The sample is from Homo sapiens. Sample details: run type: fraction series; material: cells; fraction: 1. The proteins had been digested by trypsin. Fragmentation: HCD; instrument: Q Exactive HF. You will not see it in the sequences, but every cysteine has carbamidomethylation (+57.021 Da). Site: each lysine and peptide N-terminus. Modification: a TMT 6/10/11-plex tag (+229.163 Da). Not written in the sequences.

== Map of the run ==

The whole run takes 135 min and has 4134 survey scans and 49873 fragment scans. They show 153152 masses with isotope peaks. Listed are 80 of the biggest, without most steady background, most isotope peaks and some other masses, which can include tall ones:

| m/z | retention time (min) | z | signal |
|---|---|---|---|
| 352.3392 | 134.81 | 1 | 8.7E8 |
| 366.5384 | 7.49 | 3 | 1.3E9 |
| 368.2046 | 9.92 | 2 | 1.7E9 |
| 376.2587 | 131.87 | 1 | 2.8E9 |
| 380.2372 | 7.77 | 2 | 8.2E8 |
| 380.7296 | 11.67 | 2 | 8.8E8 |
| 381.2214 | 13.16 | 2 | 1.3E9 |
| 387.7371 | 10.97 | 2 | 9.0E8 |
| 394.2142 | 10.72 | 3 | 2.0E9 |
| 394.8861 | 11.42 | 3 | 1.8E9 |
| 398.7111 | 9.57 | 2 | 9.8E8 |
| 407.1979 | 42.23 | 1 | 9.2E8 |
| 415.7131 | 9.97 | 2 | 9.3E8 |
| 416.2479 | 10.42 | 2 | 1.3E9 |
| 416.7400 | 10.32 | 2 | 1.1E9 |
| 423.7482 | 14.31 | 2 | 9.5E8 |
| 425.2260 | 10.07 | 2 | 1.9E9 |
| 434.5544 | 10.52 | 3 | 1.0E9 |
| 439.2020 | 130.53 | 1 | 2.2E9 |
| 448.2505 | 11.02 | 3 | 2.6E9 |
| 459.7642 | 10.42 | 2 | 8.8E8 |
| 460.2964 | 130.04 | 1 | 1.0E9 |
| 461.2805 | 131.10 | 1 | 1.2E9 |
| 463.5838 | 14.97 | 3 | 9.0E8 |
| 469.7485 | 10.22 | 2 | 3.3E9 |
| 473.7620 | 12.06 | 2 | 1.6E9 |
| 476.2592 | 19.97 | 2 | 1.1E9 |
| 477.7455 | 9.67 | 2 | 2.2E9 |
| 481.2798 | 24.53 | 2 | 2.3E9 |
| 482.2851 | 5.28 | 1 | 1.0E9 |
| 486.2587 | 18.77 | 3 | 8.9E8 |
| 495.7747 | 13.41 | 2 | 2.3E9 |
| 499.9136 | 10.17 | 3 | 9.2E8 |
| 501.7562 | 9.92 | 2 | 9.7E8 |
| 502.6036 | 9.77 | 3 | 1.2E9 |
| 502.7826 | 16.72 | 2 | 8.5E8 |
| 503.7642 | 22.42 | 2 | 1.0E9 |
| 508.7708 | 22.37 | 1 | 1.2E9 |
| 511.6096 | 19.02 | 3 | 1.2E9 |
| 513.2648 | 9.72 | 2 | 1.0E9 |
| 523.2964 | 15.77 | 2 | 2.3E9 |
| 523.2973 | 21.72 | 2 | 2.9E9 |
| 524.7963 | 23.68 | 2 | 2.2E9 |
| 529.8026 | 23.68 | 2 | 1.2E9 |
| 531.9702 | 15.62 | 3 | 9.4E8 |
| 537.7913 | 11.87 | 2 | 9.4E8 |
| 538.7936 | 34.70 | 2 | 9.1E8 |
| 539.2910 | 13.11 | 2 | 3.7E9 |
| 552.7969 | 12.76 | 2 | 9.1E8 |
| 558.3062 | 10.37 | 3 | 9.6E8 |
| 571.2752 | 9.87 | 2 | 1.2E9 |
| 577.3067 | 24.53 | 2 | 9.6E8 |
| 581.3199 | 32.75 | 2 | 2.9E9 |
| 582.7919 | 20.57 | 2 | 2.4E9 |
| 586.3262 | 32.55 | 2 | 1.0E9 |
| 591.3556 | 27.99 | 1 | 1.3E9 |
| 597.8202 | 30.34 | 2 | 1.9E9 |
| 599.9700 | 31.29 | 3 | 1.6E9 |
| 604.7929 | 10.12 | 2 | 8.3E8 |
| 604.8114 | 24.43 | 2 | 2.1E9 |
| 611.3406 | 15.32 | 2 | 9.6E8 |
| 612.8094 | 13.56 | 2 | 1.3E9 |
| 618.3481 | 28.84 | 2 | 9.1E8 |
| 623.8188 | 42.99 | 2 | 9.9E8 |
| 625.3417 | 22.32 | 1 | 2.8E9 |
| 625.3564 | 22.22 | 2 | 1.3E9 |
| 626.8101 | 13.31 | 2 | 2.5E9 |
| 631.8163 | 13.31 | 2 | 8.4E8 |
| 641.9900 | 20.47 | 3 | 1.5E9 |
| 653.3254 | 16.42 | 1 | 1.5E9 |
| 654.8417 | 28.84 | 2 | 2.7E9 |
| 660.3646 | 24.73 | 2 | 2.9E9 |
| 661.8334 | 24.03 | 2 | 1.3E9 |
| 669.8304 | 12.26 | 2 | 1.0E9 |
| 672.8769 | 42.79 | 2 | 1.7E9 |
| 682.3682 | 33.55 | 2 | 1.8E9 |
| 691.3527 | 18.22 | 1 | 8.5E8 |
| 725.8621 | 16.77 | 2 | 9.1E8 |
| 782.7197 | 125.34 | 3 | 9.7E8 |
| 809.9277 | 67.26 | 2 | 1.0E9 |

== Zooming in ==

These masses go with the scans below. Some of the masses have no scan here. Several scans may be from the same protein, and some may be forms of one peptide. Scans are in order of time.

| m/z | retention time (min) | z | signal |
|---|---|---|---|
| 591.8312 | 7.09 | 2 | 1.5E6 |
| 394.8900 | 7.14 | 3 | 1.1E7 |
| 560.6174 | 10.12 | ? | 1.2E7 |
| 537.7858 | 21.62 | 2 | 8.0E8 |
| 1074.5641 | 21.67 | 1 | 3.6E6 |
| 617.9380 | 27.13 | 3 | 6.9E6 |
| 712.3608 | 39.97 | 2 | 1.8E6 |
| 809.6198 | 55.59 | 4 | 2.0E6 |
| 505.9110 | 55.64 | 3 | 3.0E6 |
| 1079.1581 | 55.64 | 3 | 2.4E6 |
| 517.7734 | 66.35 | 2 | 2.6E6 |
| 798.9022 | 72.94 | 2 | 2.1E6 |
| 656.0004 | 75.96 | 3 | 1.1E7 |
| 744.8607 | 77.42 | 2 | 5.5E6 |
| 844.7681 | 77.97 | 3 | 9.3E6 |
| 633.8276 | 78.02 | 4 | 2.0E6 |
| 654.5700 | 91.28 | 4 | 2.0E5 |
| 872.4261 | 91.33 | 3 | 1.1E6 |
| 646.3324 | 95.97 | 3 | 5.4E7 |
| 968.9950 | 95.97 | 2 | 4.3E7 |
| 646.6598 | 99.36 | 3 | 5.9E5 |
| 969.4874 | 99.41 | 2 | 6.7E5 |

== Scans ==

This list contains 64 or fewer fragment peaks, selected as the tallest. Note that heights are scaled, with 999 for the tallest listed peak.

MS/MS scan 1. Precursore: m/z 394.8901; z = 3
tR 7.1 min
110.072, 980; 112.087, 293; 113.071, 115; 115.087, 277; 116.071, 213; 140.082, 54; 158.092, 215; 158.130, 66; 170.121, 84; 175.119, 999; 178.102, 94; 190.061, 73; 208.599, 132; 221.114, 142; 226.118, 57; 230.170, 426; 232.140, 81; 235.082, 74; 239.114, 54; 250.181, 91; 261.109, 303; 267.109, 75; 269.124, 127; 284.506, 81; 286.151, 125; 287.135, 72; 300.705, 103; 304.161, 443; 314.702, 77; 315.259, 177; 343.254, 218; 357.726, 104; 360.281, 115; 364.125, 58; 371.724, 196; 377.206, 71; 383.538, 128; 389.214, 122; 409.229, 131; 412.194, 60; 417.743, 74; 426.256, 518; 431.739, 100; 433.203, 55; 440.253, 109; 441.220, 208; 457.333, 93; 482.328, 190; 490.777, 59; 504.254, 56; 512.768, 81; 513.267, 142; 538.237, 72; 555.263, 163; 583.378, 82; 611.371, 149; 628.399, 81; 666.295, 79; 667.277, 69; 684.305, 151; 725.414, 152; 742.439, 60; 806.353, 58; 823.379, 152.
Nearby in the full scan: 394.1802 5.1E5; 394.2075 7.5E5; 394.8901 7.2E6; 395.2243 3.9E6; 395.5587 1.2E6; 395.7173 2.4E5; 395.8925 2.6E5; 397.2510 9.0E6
Leading candidate: IRENHER
Reliability: near certain
Peak annotations:
110.07: Imm-H
112.09: Imm-R-NH3
158.09: y1-NH3
175.12: y1
221.11: y3^2
230.17: tag ion
239.11: int. HE-CO
250.18: b2^2
267.11: int. HE
286.15: y2-H2O
287.14: y2-NH3
304.16: y2
314.70: b3^2
315.26: a1
343.25: b1
371.72: b4^2
389.21: precursor-NH3^3
412.19: y6-NH3^2
431.74: b5-NH3^2
440.25: b5^2
441.22: y3
482.33: b2-NH3
538.24: y4-NH3
555.26: y4
611.37: b3-NH3
628.40: b3
666.30: y5-H2O
667.28: y5-NH3
684.31: y5
725.41: b4-NH3
742.44: b4
823.38: y6-NH3

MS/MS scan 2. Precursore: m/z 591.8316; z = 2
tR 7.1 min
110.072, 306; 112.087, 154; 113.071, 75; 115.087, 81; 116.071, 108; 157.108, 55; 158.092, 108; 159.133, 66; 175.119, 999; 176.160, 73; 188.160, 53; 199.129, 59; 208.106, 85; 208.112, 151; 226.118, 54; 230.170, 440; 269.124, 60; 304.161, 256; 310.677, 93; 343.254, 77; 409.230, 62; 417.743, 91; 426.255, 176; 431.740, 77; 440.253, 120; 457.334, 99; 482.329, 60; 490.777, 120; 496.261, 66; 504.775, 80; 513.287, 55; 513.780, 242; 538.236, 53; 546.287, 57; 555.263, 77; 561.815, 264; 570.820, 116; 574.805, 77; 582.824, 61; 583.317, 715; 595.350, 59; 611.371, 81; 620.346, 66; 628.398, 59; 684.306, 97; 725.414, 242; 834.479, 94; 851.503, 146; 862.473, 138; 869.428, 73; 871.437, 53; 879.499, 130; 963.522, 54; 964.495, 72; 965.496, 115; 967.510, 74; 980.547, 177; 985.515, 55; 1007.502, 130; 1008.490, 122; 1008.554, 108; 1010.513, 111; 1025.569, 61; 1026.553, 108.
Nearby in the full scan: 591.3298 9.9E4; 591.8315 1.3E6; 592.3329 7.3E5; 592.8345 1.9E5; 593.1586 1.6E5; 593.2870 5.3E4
Same neutral mass as scan 1, in a different charge state and at about the same time. Shared peaks include that scan's b1, b3, b5^2, y1, y2, y4 and y5.
Leading candidate: IRENHER
Reliability: near certain
Peak annotations:
110.07: Imm-H
112.09: Imm-R-NH3
157.11: y1-H2O
158.09: y1-NH3
175.12: y1
230.17: tag ion
304.16: y2
343.25: b1
431.74: b5-NH3^2
440.25: b5^2
482.33: b2-NH3
496.26: b6-NH3^2
504.78: b6^2
538.24: y4-NH3
555.26: y4
582.82: precursor-H2O^2
583.32: precursor-NH3^2
611.37: b3-NH3
628.40: b3
684.31: y5
725.41: b4-NH3
851.50: a5
862.47: b5-NH3
879.50: b5

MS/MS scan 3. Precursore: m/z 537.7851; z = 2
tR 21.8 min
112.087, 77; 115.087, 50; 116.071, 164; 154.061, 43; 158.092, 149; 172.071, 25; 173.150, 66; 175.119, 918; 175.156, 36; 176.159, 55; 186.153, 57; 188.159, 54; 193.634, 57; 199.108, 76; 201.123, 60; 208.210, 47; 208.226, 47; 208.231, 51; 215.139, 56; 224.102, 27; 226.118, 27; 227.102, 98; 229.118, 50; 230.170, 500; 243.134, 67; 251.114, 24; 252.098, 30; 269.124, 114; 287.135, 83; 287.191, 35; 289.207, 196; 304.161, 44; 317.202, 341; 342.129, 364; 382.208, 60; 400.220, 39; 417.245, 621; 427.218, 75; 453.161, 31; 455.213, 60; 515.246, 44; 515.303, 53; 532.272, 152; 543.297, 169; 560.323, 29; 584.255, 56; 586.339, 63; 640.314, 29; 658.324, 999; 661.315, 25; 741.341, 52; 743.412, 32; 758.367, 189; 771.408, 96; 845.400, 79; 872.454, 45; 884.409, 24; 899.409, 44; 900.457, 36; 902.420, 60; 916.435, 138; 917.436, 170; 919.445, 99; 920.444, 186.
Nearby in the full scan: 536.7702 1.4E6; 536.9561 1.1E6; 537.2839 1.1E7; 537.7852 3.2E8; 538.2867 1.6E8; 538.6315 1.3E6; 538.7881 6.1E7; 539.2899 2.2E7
Leading candidate: SPEDLER
Reliability: near certain
Peak annotations:
112.09: Imm-R-NH3
158.09: y1-NH3
175.12: y1
199.11: int. PE-CO
201.12: int. DL-CO
215.14: int. LE-CO
227.10: int. PE
229.12: int. DL
230.17: tag ion
243.13: int. LE
287.14: y2-NH3
289.21: a1
304.16: y2
317.20: b1
342.13: int. PED
400.22: y3-NH3
417.25: y3
455.21: int. PEDL
515.25: y4-NH3
515.30: a3
532.27: y4
543.30: b3
584.26: int. PEDLE
640.31: b4-H2O
658.32: b4
661.32: y5
741.34: y6-NH3
743.41: a5
758.37: y6
771.41: b5
872.45: a6
900.46: b6

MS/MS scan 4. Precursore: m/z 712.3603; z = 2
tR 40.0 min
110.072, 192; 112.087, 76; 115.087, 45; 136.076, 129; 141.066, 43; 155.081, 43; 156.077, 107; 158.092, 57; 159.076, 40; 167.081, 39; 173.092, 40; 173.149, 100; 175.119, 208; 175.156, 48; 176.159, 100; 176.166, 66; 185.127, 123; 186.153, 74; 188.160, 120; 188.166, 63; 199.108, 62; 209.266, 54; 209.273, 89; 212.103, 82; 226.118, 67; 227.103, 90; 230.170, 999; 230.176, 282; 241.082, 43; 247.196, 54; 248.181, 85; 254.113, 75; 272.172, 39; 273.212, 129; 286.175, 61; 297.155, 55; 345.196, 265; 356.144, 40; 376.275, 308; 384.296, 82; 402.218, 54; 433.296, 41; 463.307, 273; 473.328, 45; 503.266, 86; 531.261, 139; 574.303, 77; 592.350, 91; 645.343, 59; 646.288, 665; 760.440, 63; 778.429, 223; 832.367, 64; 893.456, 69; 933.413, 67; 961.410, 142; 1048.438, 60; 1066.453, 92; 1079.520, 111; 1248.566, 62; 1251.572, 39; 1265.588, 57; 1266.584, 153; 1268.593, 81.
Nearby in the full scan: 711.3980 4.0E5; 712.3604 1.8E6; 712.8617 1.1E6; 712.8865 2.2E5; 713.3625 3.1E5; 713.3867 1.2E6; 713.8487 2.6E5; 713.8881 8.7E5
Leading candidate: DGEDWESK
Reliability: near certain
Peak annotations:
230.17: tag ion
345.20: b1
376.28: y1
402.22: b2
463.31: y2
503.27: a3
531.26: b3
592.35: y3
646.29: b4
778.43: y4
832.37: b5
893.46: y5
933.41: a6
961.41: b6
1048.44: b7
1079.52: y7

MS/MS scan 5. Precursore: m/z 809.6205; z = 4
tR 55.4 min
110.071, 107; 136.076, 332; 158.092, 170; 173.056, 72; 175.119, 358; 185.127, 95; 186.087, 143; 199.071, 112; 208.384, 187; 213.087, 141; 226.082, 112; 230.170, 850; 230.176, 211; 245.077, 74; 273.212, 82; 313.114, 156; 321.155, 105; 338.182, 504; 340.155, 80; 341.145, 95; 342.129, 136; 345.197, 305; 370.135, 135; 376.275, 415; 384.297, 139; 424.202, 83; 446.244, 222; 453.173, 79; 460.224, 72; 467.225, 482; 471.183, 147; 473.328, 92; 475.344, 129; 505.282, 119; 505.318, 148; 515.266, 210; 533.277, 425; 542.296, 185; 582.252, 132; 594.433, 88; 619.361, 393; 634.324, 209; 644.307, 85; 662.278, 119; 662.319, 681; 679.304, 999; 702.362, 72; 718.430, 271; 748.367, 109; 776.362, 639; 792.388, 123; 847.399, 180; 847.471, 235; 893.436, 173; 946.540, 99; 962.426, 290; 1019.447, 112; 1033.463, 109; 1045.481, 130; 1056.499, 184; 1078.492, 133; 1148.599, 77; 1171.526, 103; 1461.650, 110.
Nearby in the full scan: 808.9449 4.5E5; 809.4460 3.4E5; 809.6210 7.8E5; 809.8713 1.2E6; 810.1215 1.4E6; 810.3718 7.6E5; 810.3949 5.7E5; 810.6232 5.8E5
Leading candidate: DTSENADGQSDENKDDYTIPDEYR
Reliability: near certain
Peak annotations:
136.08: Imm-Y
158.09: y1-NH3
173.06: int. DG
175.12: y1
186.09: int. NA
213.09: int. PD
230.17: tag ion
245.08: int. DE
321.16: y2-NH3
338.18: y2
340.16: y5^2
342.13: int. PDE
345.20: b1
446.24: b2
467.23: y3
505.28: a3
515.27: b3-H2O
533.28: b3
582.25: y4
634.32: a4
644.31: b4-H2O
662.28: y5-NH3
662.32: b4
679.30: y5
702.36: int. NKDD
748.37: a5
776.36: b5
792.39: y6
847.40: b6
893.44: y7
962.43: b7
1019.45: b8
1056.50: y8
1171.53: y9

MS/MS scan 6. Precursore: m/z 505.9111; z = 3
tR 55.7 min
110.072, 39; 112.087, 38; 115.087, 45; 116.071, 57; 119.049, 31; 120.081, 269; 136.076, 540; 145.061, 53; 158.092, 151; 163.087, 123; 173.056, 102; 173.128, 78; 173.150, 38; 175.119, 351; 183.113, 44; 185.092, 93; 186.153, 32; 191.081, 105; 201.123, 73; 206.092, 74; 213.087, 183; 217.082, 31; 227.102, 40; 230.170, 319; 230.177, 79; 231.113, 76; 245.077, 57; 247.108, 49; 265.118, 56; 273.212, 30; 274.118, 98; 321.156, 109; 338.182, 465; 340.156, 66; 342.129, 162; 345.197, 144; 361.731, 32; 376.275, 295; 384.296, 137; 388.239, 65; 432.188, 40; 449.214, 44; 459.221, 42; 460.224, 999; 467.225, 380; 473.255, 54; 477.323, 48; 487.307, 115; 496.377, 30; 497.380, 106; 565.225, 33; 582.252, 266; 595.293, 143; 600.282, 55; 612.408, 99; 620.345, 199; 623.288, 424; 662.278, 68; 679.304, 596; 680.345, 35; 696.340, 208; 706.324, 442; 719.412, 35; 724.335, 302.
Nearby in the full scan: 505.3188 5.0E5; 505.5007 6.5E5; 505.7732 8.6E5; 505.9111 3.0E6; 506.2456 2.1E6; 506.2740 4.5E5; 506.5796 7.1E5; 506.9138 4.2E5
Relative to scan 5, the neutral mass is about 1719.74 Da lighter. Recurring here: scan 5's b1, y1, y2, y3, y4, y5 and y5^2.
Leading candidate: DDYTIPDEYR
Reliability: near certain
Peak annotations:
112.09: Imm-R-NH3
136.08: Imm-Y
158.09: y1-NH3
175.12: y1
185.09: int. PD-CO
213.09: int. PD
217.08: int. DE-CO
230.17: tag ion
245.08: int. DE
247.11: int. YT-H2O
265.12: int. YT
321.16: y2-NH3
338.18: y2
340.16: y5^2
342.13: int. PDE
345.20: b1
449.21: y3-H2O
460.22: b2
467.23: y3
565.23: y4-NH3
582.25: y4
595.29: a3
623.29: b3
662.28: y5-NH3
679.30: y5
696.34: a4
706.32: b4-H2O
724.34: b4

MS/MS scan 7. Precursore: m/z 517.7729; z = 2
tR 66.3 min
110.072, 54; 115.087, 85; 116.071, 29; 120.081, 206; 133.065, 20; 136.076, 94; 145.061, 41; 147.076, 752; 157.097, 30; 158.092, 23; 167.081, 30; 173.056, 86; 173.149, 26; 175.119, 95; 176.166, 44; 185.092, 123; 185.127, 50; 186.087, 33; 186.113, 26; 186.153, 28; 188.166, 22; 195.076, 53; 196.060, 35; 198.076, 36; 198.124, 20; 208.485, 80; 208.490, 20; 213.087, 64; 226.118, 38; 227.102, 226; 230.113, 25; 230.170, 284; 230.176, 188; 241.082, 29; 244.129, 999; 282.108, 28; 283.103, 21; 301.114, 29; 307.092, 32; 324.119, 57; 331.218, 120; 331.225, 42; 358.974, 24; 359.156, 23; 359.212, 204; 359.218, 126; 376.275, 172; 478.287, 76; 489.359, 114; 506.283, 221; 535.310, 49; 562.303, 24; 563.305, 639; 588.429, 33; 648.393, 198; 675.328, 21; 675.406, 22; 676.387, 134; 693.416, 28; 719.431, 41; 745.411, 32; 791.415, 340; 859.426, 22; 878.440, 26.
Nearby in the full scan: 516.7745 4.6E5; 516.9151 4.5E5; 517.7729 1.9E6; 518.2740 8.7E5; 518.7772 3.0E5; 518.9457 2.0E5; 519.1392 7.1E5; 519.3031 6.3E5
Leading candidate: EFGIDPQ
Reliability: near certain
Peak annotations:
120.08: Imm-F
147.08: y1
185.09: int. DP-CO
213.09: int. DP
226.12: y2-H2O
227.10: y2-NH3
230.17: tag ion
244.13: y2
331.22: a1
359.16: y3
359.21: b1
478.29: a2
506.28: b2
535.31: a3
563.31: b3
648.39: a4
676.39: b4
791.42: b5

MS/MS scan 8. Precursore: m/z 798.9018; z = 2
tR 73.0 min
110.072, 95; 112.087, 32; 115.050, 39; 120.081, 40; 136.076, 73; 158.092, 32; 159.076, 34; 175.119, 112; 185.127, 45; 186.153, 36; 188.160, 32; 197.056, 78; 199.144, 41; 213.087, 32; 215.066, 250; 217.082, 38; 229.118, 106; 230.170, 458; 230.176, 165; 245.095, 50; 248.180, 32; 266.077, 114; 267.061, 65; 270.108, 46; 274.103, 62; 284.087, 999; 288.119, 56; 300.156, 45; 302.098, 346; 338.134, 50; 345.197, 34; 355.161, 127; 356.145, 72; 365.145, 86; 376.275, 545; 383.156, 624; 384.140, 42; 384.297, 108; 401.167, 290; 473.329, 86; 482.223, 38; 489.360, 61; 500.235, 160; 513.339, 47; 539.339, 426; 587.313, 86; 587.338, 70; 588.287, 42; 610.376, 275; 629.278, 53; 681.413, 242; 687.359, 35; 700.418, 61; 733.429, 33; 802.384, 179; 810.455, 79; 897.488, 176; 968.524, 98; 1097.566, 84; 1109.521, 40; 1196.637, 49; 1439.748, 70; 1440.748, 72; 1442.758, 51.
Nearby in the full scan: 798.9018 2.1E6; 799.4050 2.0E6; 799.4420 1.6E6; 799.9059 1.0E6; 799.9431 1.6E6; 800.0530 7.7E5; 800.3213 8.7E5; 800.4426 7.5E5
Leading candidate: unassigned

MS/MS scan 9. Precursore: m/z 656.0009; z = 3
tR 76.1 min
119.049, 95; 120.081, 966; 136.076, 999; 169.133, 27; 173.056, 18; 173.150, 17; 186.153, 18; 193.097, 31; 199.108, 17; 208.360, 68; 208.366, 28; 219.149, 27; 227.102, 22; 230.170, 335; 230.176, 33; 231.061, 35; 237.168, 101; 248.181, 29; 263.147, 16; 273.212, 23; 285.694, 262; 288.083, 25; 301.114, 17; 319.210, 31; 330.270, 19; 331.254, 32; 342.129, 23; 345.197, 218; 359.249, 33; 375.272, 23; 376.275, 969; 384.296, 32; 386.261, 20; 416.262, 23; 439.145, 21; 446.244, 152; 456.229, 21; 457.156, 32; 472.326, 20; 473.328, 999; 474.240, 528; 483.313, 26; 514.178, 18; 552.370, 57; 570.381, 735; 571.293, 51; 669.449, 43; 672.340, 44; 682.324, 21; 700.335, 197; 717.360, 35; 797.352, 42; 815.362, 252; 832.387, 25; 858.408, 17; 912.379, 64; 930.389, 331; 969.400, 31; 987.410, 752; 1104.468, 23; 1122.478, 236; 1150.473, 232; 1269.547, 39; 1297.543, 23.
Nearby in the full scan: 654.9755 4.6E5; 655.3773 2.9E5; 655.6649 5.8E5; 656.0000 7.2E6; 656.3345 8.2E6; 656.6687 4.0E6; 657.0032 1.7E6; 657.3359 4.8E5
Leading candidate: DEPEDDGYFVPPK
Reliability: near certain
Peak annotations:
120.08: Imm-F
136.08: Imm-Y
173.06: int. DG
199.11: int. EP-CO
227.10: int. EP
230.17: tag ion
231.06: int. DD
237.17: y2^2
285.69: y3^2
288.08: int. DDG
342.13: int. PED
345.20: b1
359.25: y1-NH3
376.28: y1
446.24: a2
456.23: b2-H2O
457.16: int. PEDD
473.33: y2
474.24: b2
514.18: int. PEDDG
552.37: y3-H2O
570.38: y3
571.29: b3
669.45: y4
672.34: a4
682.32: b4-H2O
700.34: b4
797.35: b5-H2O
815.36: b5
912.38: b6-H2O
930.39: b6
969.40: b7-H2O
987.41: b7
1122.48: a8
1150.47: b8
1269.55: a9
1297.54: b9

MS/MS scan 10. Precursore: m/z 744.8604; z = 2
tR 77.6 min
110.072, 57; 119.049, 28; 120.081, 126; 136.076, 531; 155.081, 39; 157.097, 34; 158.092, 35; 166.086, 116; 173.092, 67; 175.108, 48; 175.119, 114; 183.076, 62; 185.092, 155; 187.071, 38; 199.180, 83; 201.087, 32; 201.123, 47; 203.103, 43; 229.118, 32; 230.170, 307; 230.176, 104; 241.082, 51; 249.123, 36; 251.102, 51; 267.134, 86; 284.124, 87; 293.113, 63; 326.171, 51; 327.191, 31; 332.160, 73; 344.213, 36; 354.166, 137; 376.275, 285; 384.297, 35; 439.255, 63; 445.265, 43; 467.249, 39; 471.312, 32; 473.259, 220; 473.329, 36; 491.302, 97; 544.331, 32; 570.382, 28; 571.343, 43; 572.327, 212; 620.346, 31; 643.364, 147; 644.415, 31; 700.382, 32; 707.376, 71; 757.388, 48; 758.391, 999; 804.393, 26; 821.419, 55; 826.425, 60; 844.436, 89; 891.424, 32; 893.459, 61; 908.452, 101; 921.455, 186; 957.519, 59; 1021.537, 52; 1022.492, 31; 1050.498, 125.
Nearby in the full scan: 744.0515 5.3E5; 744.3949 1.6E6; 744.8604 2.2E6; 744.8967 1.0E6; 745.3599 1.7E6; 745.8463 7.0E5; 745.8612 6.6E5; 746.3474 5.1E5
Leading candidate: NEVADYEATTF
Reliability: near certain
Peak annotations:
120.08: Imm-F
136.08: Imm-Y
155.08: int. AT-H2O
166.09: y1
173.09: int. AT
175.11: int. TT-CO
183.08: int. EA-H2O
185.09: int. TT-H2O
187.07: int. AD
201.09: int. EA
201.12: int. EV-CO
203.10: int. TT
229.12: int. EV
230.17: tag ion
249.12: y2-H2O
267.13: y2
293.11: int. YE
344.21: b1
445.27: a2
473.26: b2
544.33: a3
572.33: b3
643.36: b4
758.39: b5
893.46: a6
921.46: b6
1050.50: b7

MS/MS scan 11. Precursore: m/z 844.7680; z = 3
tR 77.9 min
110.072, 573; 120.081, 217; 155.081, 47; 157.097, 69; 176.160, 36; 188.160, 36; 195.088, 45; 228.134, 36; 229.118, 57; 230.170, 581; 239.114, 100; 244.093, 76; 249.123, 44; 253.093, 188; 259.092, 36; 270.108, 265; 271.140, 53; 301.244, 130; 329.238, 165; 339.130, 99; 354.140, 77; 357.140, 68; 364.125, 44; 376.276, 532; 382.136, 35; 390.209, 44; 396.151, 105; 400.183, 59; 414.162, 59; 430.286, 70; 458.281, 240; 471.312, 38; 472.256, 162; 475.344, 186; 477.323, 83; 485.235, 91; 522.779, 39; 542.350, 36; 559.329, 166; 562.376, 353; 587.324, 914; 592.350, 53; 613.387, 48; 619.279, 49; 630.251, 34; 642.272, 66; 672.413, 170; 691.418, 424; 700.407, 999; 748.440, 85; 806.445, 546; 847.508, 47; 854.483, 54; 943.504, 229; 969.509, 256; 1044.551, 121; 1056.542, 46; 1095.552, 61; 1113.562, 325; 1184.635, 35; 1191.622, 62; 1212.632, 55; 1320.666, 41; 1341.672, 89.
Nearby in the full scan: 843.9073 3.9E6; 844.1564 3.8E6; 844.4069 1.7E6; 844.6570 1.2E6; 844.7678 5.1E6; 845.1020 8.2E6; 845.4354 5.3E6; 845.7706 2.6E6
Leading candidate: VEELPGDSGVEFTHDESVK
Reliability: near certain
Peak annotations:
110.07: Imm-H
120.08: Imm-F
155.08: int. PG
157.10: int. GV
229.12: int. VE
230.17: tag ion
239.11: int. TH
249.12: int. FT
253.09: int. HD
259.09: int. EE
270.11: int. PGD
301.24: a1
329.24: b1
354.14: int. THD
357.14: int. PGDS
364.13: int. HDE-H2O
376.28: y1
382.14: int. HDE
414.16: int. PGDSG
430.29: a2
458.28: b2
472.26: y6^2
475.34: y2
522.78: y7^2
559.33: a3
562.38: y3
587.32: b3
672.41: a4
691.42: y4
700.41: b4
806.45: y5
854.48: b6
943.50: y6
969.51: b7
1044.55: y7
1056.54: b8
1095.55: b9-H2O
1113.56: b9
1184.64: a10
1191.62: y8
1212.63: b10
1320.67: y9
1341.67: b11
Probable co-eluting peptide: LQAALDDEEAGGRPAM[Oxidation]EPGNGSLDLGGDSAGR, 4+, precursor 843.66. Ions: y4 390.21, b2 471.31, b3 542.35, b4 613.39, y7 619.28

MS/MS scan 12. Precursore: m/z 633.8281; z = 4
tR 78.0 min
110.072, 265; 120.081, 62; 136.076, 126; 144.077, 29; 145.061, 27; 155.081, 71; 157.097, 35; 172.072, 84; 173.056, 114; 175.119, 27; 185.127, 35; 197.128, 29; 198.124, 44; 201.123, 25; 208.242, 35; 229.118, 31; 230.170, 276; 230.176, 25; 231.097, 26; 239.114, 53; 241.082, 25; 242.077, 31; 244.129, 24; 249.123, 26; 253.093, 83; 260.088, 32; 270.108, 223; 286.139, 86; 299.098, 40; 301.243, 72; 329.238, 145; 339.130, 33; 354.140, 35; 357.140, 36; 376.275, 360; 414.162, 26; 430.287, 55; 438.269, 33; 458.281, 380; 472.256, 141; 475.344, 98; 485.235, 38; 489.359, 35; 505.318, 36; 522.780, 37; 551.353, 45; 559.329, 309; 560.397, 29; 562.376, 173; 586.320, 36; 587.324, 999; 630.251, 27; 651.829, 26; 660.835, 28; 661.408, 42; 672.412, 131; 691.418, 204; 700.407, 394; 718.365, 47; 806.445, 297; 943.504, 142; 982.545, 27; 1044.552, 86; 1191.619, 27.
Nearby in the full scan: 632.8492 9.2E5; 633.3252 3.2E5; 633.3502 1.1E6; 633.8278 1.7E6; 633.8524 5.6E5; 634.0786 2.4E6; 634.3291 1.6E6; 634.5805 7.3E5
Same neutral mass as scan 11, at another charge and at about the same time. Shared peaks include scan 11's y3, y4, y5, y6, y6^2, y7, y7^2 and y8.
Leading candidate: VEELPGDSGVEFTHDESVK
Reliability: near certain
Peak annotations:
110.07: Imm-H
120.08: Imm-F
145.06: int. SG
155.08: int. PG
157.10: int. GV
173.06: int. GD
201.12: int. VE-CO
229.12: int. VE
230.17: tag ion
239.11: int. TH
242.08: int. GDS-H2O
244.13: int. SGV
249.12: int. FT
253.09: int. HD
260.09: int. GDS
270.11: int. PGD
286.14: int. GVE
301.24: a1
329.24: b1
354.14: int. THD
357.14: int. PGDS
376.28: y1
414.16: int. PGDSG
430.29: a2
458.28: b2
472.26: y6^2
475.34: y2
522.78: y7^2
559.33: a3
562.38: y3
587.32: b3
651.83: y9-H2O^2
660.84: y9^2
672.41: a4
691.42: y4
700.41: b4
806.45: y5
943.50: y6
1044.55: y7
1191.62: y8

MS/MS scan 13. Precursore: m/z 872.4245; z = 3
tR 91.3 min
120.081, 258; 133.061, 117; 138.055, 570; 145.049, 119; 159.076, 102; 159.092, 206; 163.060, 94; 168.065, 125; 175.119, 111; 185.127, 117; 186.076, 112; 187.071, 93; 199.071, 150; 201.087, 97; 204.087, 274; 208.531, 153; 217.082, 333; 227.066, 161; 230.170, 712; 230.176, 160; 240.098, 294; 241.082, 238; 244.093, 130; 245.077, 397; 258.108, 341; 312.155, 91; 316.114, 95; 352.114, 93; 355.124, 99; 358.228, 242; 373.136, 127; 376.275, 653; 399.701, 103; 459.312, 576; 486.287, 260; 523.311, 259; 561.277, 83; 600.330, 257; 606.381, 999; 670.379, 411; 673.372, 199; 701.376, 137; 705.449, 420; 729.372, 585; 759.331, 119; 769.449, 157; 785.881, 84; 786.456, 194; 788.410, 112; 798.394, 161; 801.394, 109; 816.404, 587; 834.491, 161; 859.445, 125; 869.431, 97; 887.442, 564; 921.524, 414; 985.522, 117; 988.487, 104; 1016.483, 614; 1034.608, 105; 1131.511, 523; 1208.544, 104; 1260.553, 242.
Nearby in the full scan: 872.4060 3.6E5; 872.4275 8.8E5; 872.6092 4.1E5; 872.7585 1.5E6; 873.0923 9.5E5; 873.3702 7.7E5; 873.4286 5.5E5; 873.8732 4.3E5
Leading candidate: QQNESAEDEQELSEVFM[Oxidation]K
Reliability: near certain
Peak annotations:
120.08: Imm-F
230.17: tag ion
316.11: int. AED
355.12: int. DEQ-H2O
358.23: b1
373.14: int. DEQ
376.28: y1
459.31: y2-CH4SO
486.29: b2
523.31: y2
600.33: b3
606.38: y3-CH4SO
670.38: y3
701.38: a4
705.45: y4-CH4SO
729.37: b4
769.45: y4
788.41: a5
798.39: b5-H2O
816.40: b5
834.49: y5-CH4SO
859.45: a6
869.43: b6-H2O
887.44: b6
921.52: y6-CH4SO
985.52: y6
988.49: a7
1016.48: b7
1034.61: y7-CH4SO
1131.51: b8
1260.55: b9

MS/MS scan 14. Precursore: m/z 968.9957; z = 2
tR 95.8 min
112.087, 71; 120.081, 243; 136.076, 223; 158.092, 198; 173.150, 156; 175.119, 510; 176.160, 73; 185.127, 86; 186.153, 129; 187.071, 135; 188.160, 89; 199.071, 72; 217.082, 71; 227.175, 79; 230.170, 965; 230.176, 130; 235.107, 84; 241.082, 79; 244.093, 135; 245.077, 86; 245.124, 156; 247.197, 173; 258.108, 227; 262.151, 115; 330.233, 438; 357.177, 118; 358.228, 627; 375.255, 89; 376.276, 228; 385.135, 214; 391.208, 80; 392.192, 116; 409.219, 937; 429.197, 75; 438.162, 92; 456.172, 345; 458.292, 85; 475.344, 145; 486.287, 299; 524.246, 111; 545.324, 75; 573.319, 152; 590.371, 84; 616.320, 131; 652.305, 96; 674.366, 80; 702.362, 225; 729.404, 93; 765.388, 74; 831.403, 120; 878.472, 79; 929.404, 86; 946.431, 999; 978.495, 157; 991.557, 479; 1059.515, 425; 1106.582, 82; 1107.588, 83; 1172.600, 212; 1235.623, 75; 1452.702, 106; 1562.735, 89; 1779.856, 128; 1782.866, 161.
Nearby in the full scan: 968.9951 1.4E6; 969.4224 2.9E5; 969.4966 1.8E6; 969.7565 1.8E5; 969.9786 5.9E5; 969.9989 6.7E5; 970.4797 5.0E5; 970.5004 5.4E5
Leading candidate: QQSEEDLLLQDFSR
Reliability: near certain
Peak annotations:
112.09: Imm-R-NH3
120.08: Imm-F
158.09: y1-NH3
175.12: y1
199.07: int. SE-H2O
217.08: int. SE
227.18: int. LL
230.17: tag ion
235.11: int. FS
244.09: int. QD
245.08: int. ED
245.12: y2-NH3
262.15: y2
330.23: a1
357.18: int. LQD
358.23: b1
391.21: y3-H2O
392.19: y3-NH3
409.22: y3
458.29: a2
486.29: b2
524.25: y4
545.32: a3
573.32: b3
652.31: y5
674.37: a4
702.36: b4
765.39: y6
831.40: b5
878.47: y7
929.40: b6-NH3
946.43: b6
991.56: y8
1059.52: b7
1106.58: y9
1107.59: y9 isotope
1172.60: b8
1235.62: y10
1562.74: y13-NH3

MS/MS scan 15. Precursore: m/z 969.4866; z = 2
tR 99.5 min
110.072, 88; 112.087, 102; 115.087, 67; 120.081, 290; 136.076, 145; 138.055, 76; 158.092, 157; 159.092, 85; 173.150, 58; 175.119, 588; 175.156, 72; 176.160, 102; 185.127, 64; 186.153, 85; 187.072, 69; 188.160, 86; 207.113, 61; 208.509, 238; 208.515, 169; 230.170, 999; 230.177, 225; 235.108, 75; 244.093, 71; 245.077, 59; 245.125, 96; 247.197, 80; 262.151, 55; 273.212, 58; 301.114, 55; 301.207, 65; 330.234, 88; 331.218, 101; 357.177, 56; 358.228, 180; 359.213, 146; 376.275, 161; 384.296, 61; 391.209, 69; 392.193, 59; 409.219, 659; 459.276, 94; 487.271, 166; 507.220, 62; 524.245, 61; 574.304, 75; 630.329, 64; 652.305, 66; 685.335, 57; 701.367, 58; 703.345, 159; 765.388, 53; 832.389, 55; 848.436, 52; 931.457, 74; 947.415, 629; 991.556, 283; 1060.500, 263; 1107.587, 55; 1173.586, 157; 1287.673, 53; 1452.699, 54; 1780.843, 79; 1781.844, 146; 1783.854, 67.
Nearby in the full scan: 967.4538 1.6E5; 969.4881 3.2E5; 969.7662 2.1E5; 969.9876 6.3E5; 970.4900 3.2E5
Against scan 14, the neutral mass is about 0.98 Da heavier. Shared peaks include that scan's b1, y1, y2, y3, y4, y5, y6 and y8. Shifted by that mass: that scan's b2 to 487.27, b3 to 574.30, b4 to 703.35, b5 to 832.39, b6 to 947.42.
Leading candidate: QQ[Deamidated]SEEDLLLQDFSR
Reliability: toss-up
Alternative assignments: Q[Deamidated]QSEEDLLLQDFSR - toss-up
Peak annotations for the leading candidate:
112.09: Imm-R-NH3
120.08: Imm-F
158.09: y1-NH3
175.12: y1
207.11: int. FS-CO
230.17: tag ion
235.11: int. FS
244.09: int. QD
245.08: int. ED
245.13: y2-NH3
262.15: y2
330.23: a1
357.18: int. LQD
358.23: b1
391.21: y3-H2O
392.19: y3-NH3
409.22: y3
459.28: a2
487.27: b2
507.22: y4-NH3
524.25: y4
574.30: b3
652.31: y5
685.34: b4-H2O
703.35: b4
765.39: y6
832.39: b5
947.42: b6
991.56: y8
1060.50: b7
1173.59: b8

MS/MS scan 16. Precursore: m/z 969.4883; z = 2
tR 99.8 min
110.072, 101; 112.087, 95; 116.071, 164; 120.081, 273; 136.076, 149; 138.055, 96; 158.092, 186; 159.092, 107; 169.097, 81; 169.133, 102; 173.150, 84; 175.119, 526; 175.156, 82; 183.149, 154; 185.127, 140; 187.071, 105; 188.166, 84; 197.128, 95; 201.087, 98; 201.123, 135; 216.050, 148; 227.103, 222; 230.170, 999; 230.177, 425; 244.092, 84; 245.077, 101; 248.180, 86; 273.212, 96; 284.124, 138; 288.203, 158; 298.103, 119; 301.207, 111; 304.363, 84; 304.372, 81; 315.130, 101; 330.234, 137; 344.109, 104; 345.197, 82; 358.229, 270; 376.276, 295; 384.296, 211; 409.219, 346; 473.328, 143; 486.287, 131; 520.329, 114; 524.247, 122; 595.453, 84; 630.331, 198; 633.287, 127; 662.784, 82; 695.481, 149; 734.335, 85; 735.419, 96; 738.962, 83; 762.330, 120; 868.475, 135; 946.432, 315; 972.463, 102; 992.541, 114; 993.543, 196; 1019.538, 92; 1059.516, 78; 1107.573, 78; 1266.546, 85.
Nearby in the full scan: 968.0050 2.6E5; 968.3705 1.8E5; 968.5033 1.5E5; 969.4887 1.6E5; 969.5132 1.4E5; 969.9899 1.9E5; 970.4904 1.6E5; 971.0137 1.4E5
Against scan 14, the neutral mass is about 0.99 Da heavier. Recurring here: scan 14's b1, b2, b6, b7, y1, y3 and y4. Moved by the same mass: that scan's y8 to 992.54, y9 to 1107.57.
Leading candidate: QQSEEDLLLQ[Deamidated]DFSR
Reliability: near certain
Peak annotations:
112.09: Imm-R-NH3
120.08: Imm-F
158.09: y1-NH3
175.12: y1
230.17: tag ion
330.23: a1
358.23: b1
409.22: y3
486.29: b2
524.25: y4
946.43: b6
992.54: y8
1059.52: b7
1107.57: y9

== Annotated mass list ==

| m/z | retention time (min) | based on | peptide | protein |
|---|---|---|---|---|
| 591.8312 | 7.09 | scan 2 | IRENHER | MAN1A1 |
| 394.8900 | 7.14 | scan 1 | IRENHER | MAN1A1 |
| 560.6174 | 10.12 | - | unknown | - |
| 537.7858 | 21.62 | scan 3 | SPEDLER | GPI (or a close relative) |
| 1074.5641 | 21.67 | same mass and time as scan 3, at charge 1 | SPEDLER | GPI (or a close relative) |
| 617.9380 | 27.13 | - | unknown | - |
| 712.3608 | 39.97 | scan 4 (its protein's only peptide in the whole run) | DGEDWESK | BTNL3 (rests on one peptide) |
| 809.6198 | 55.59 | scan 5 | DTSENADGQSDENKDDYTIPDEYR | MATR3 |
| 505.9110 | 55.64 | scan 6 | DDYTIPDEYR | MATR3 |
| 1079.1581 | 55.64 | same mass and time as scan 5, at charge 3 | DTSENADGQSDENKDDYTIPDEYR | MATR3 |
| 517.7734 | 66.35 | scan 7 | EFGIDPQ | GPI |
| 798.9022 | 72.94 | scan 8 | unknown | - |
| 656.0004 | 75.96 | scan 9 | DEPEDDGYFVPPK | TOP1 |
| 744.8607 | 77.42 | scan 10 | NEVADYEATTF | SSR3 |
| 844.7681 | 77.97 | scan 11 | VEELPGDSGVEFTHDESVK | FBXO2 |
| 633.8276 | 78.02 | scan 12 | VEELPGDSGVEFTHDESVK | FBXO2 |
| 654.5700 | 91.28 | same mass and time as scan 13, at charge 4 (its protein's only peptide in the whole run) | QQNESAEDEQELSEVFM[Oxidation]K | POLR2D (rests on one peptide) |
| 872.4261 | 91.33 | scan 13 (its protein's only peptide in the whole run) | QQNESAEDEQELSEVFM[Oxidation]K | POLR2D (rests on one peptide) |
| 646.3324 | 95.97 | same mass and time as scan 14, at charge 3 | QQSEEDLLLQDFSR | SSR3 |
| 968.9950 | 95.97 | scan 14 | QQSEEDLLLQDFSR | SSR3 |
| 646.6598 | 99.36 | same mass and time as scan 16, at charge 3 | QQSEEDLLLQ[Deamidated]DFSR | SSR3 |
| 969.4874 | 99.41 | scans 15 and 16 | QQSEEDLLLQ[Deamidated]DFSR | SSR3 |

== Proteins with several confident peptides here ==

- Scans 3 and 7: 2 peptides of Glucose-6-phosphate isomerase (GPI, P06744). These scans cover residues 255-261 and 455-461 of its 558 residues. 1 of the peptides could also come from a close relative.
- Scans 5 and 6: 2 peptides of Matrin-3 (MATR3, P43243). These scans cover residues 757-780 of its 847 residues.
- Scans 10, 14, 15 and 16: 2 peptides of Translocon-associated protein subunit gamma (SSR3, Q9UNL2). These scans cover residues 9-22 and 126-136 of its 185 residues.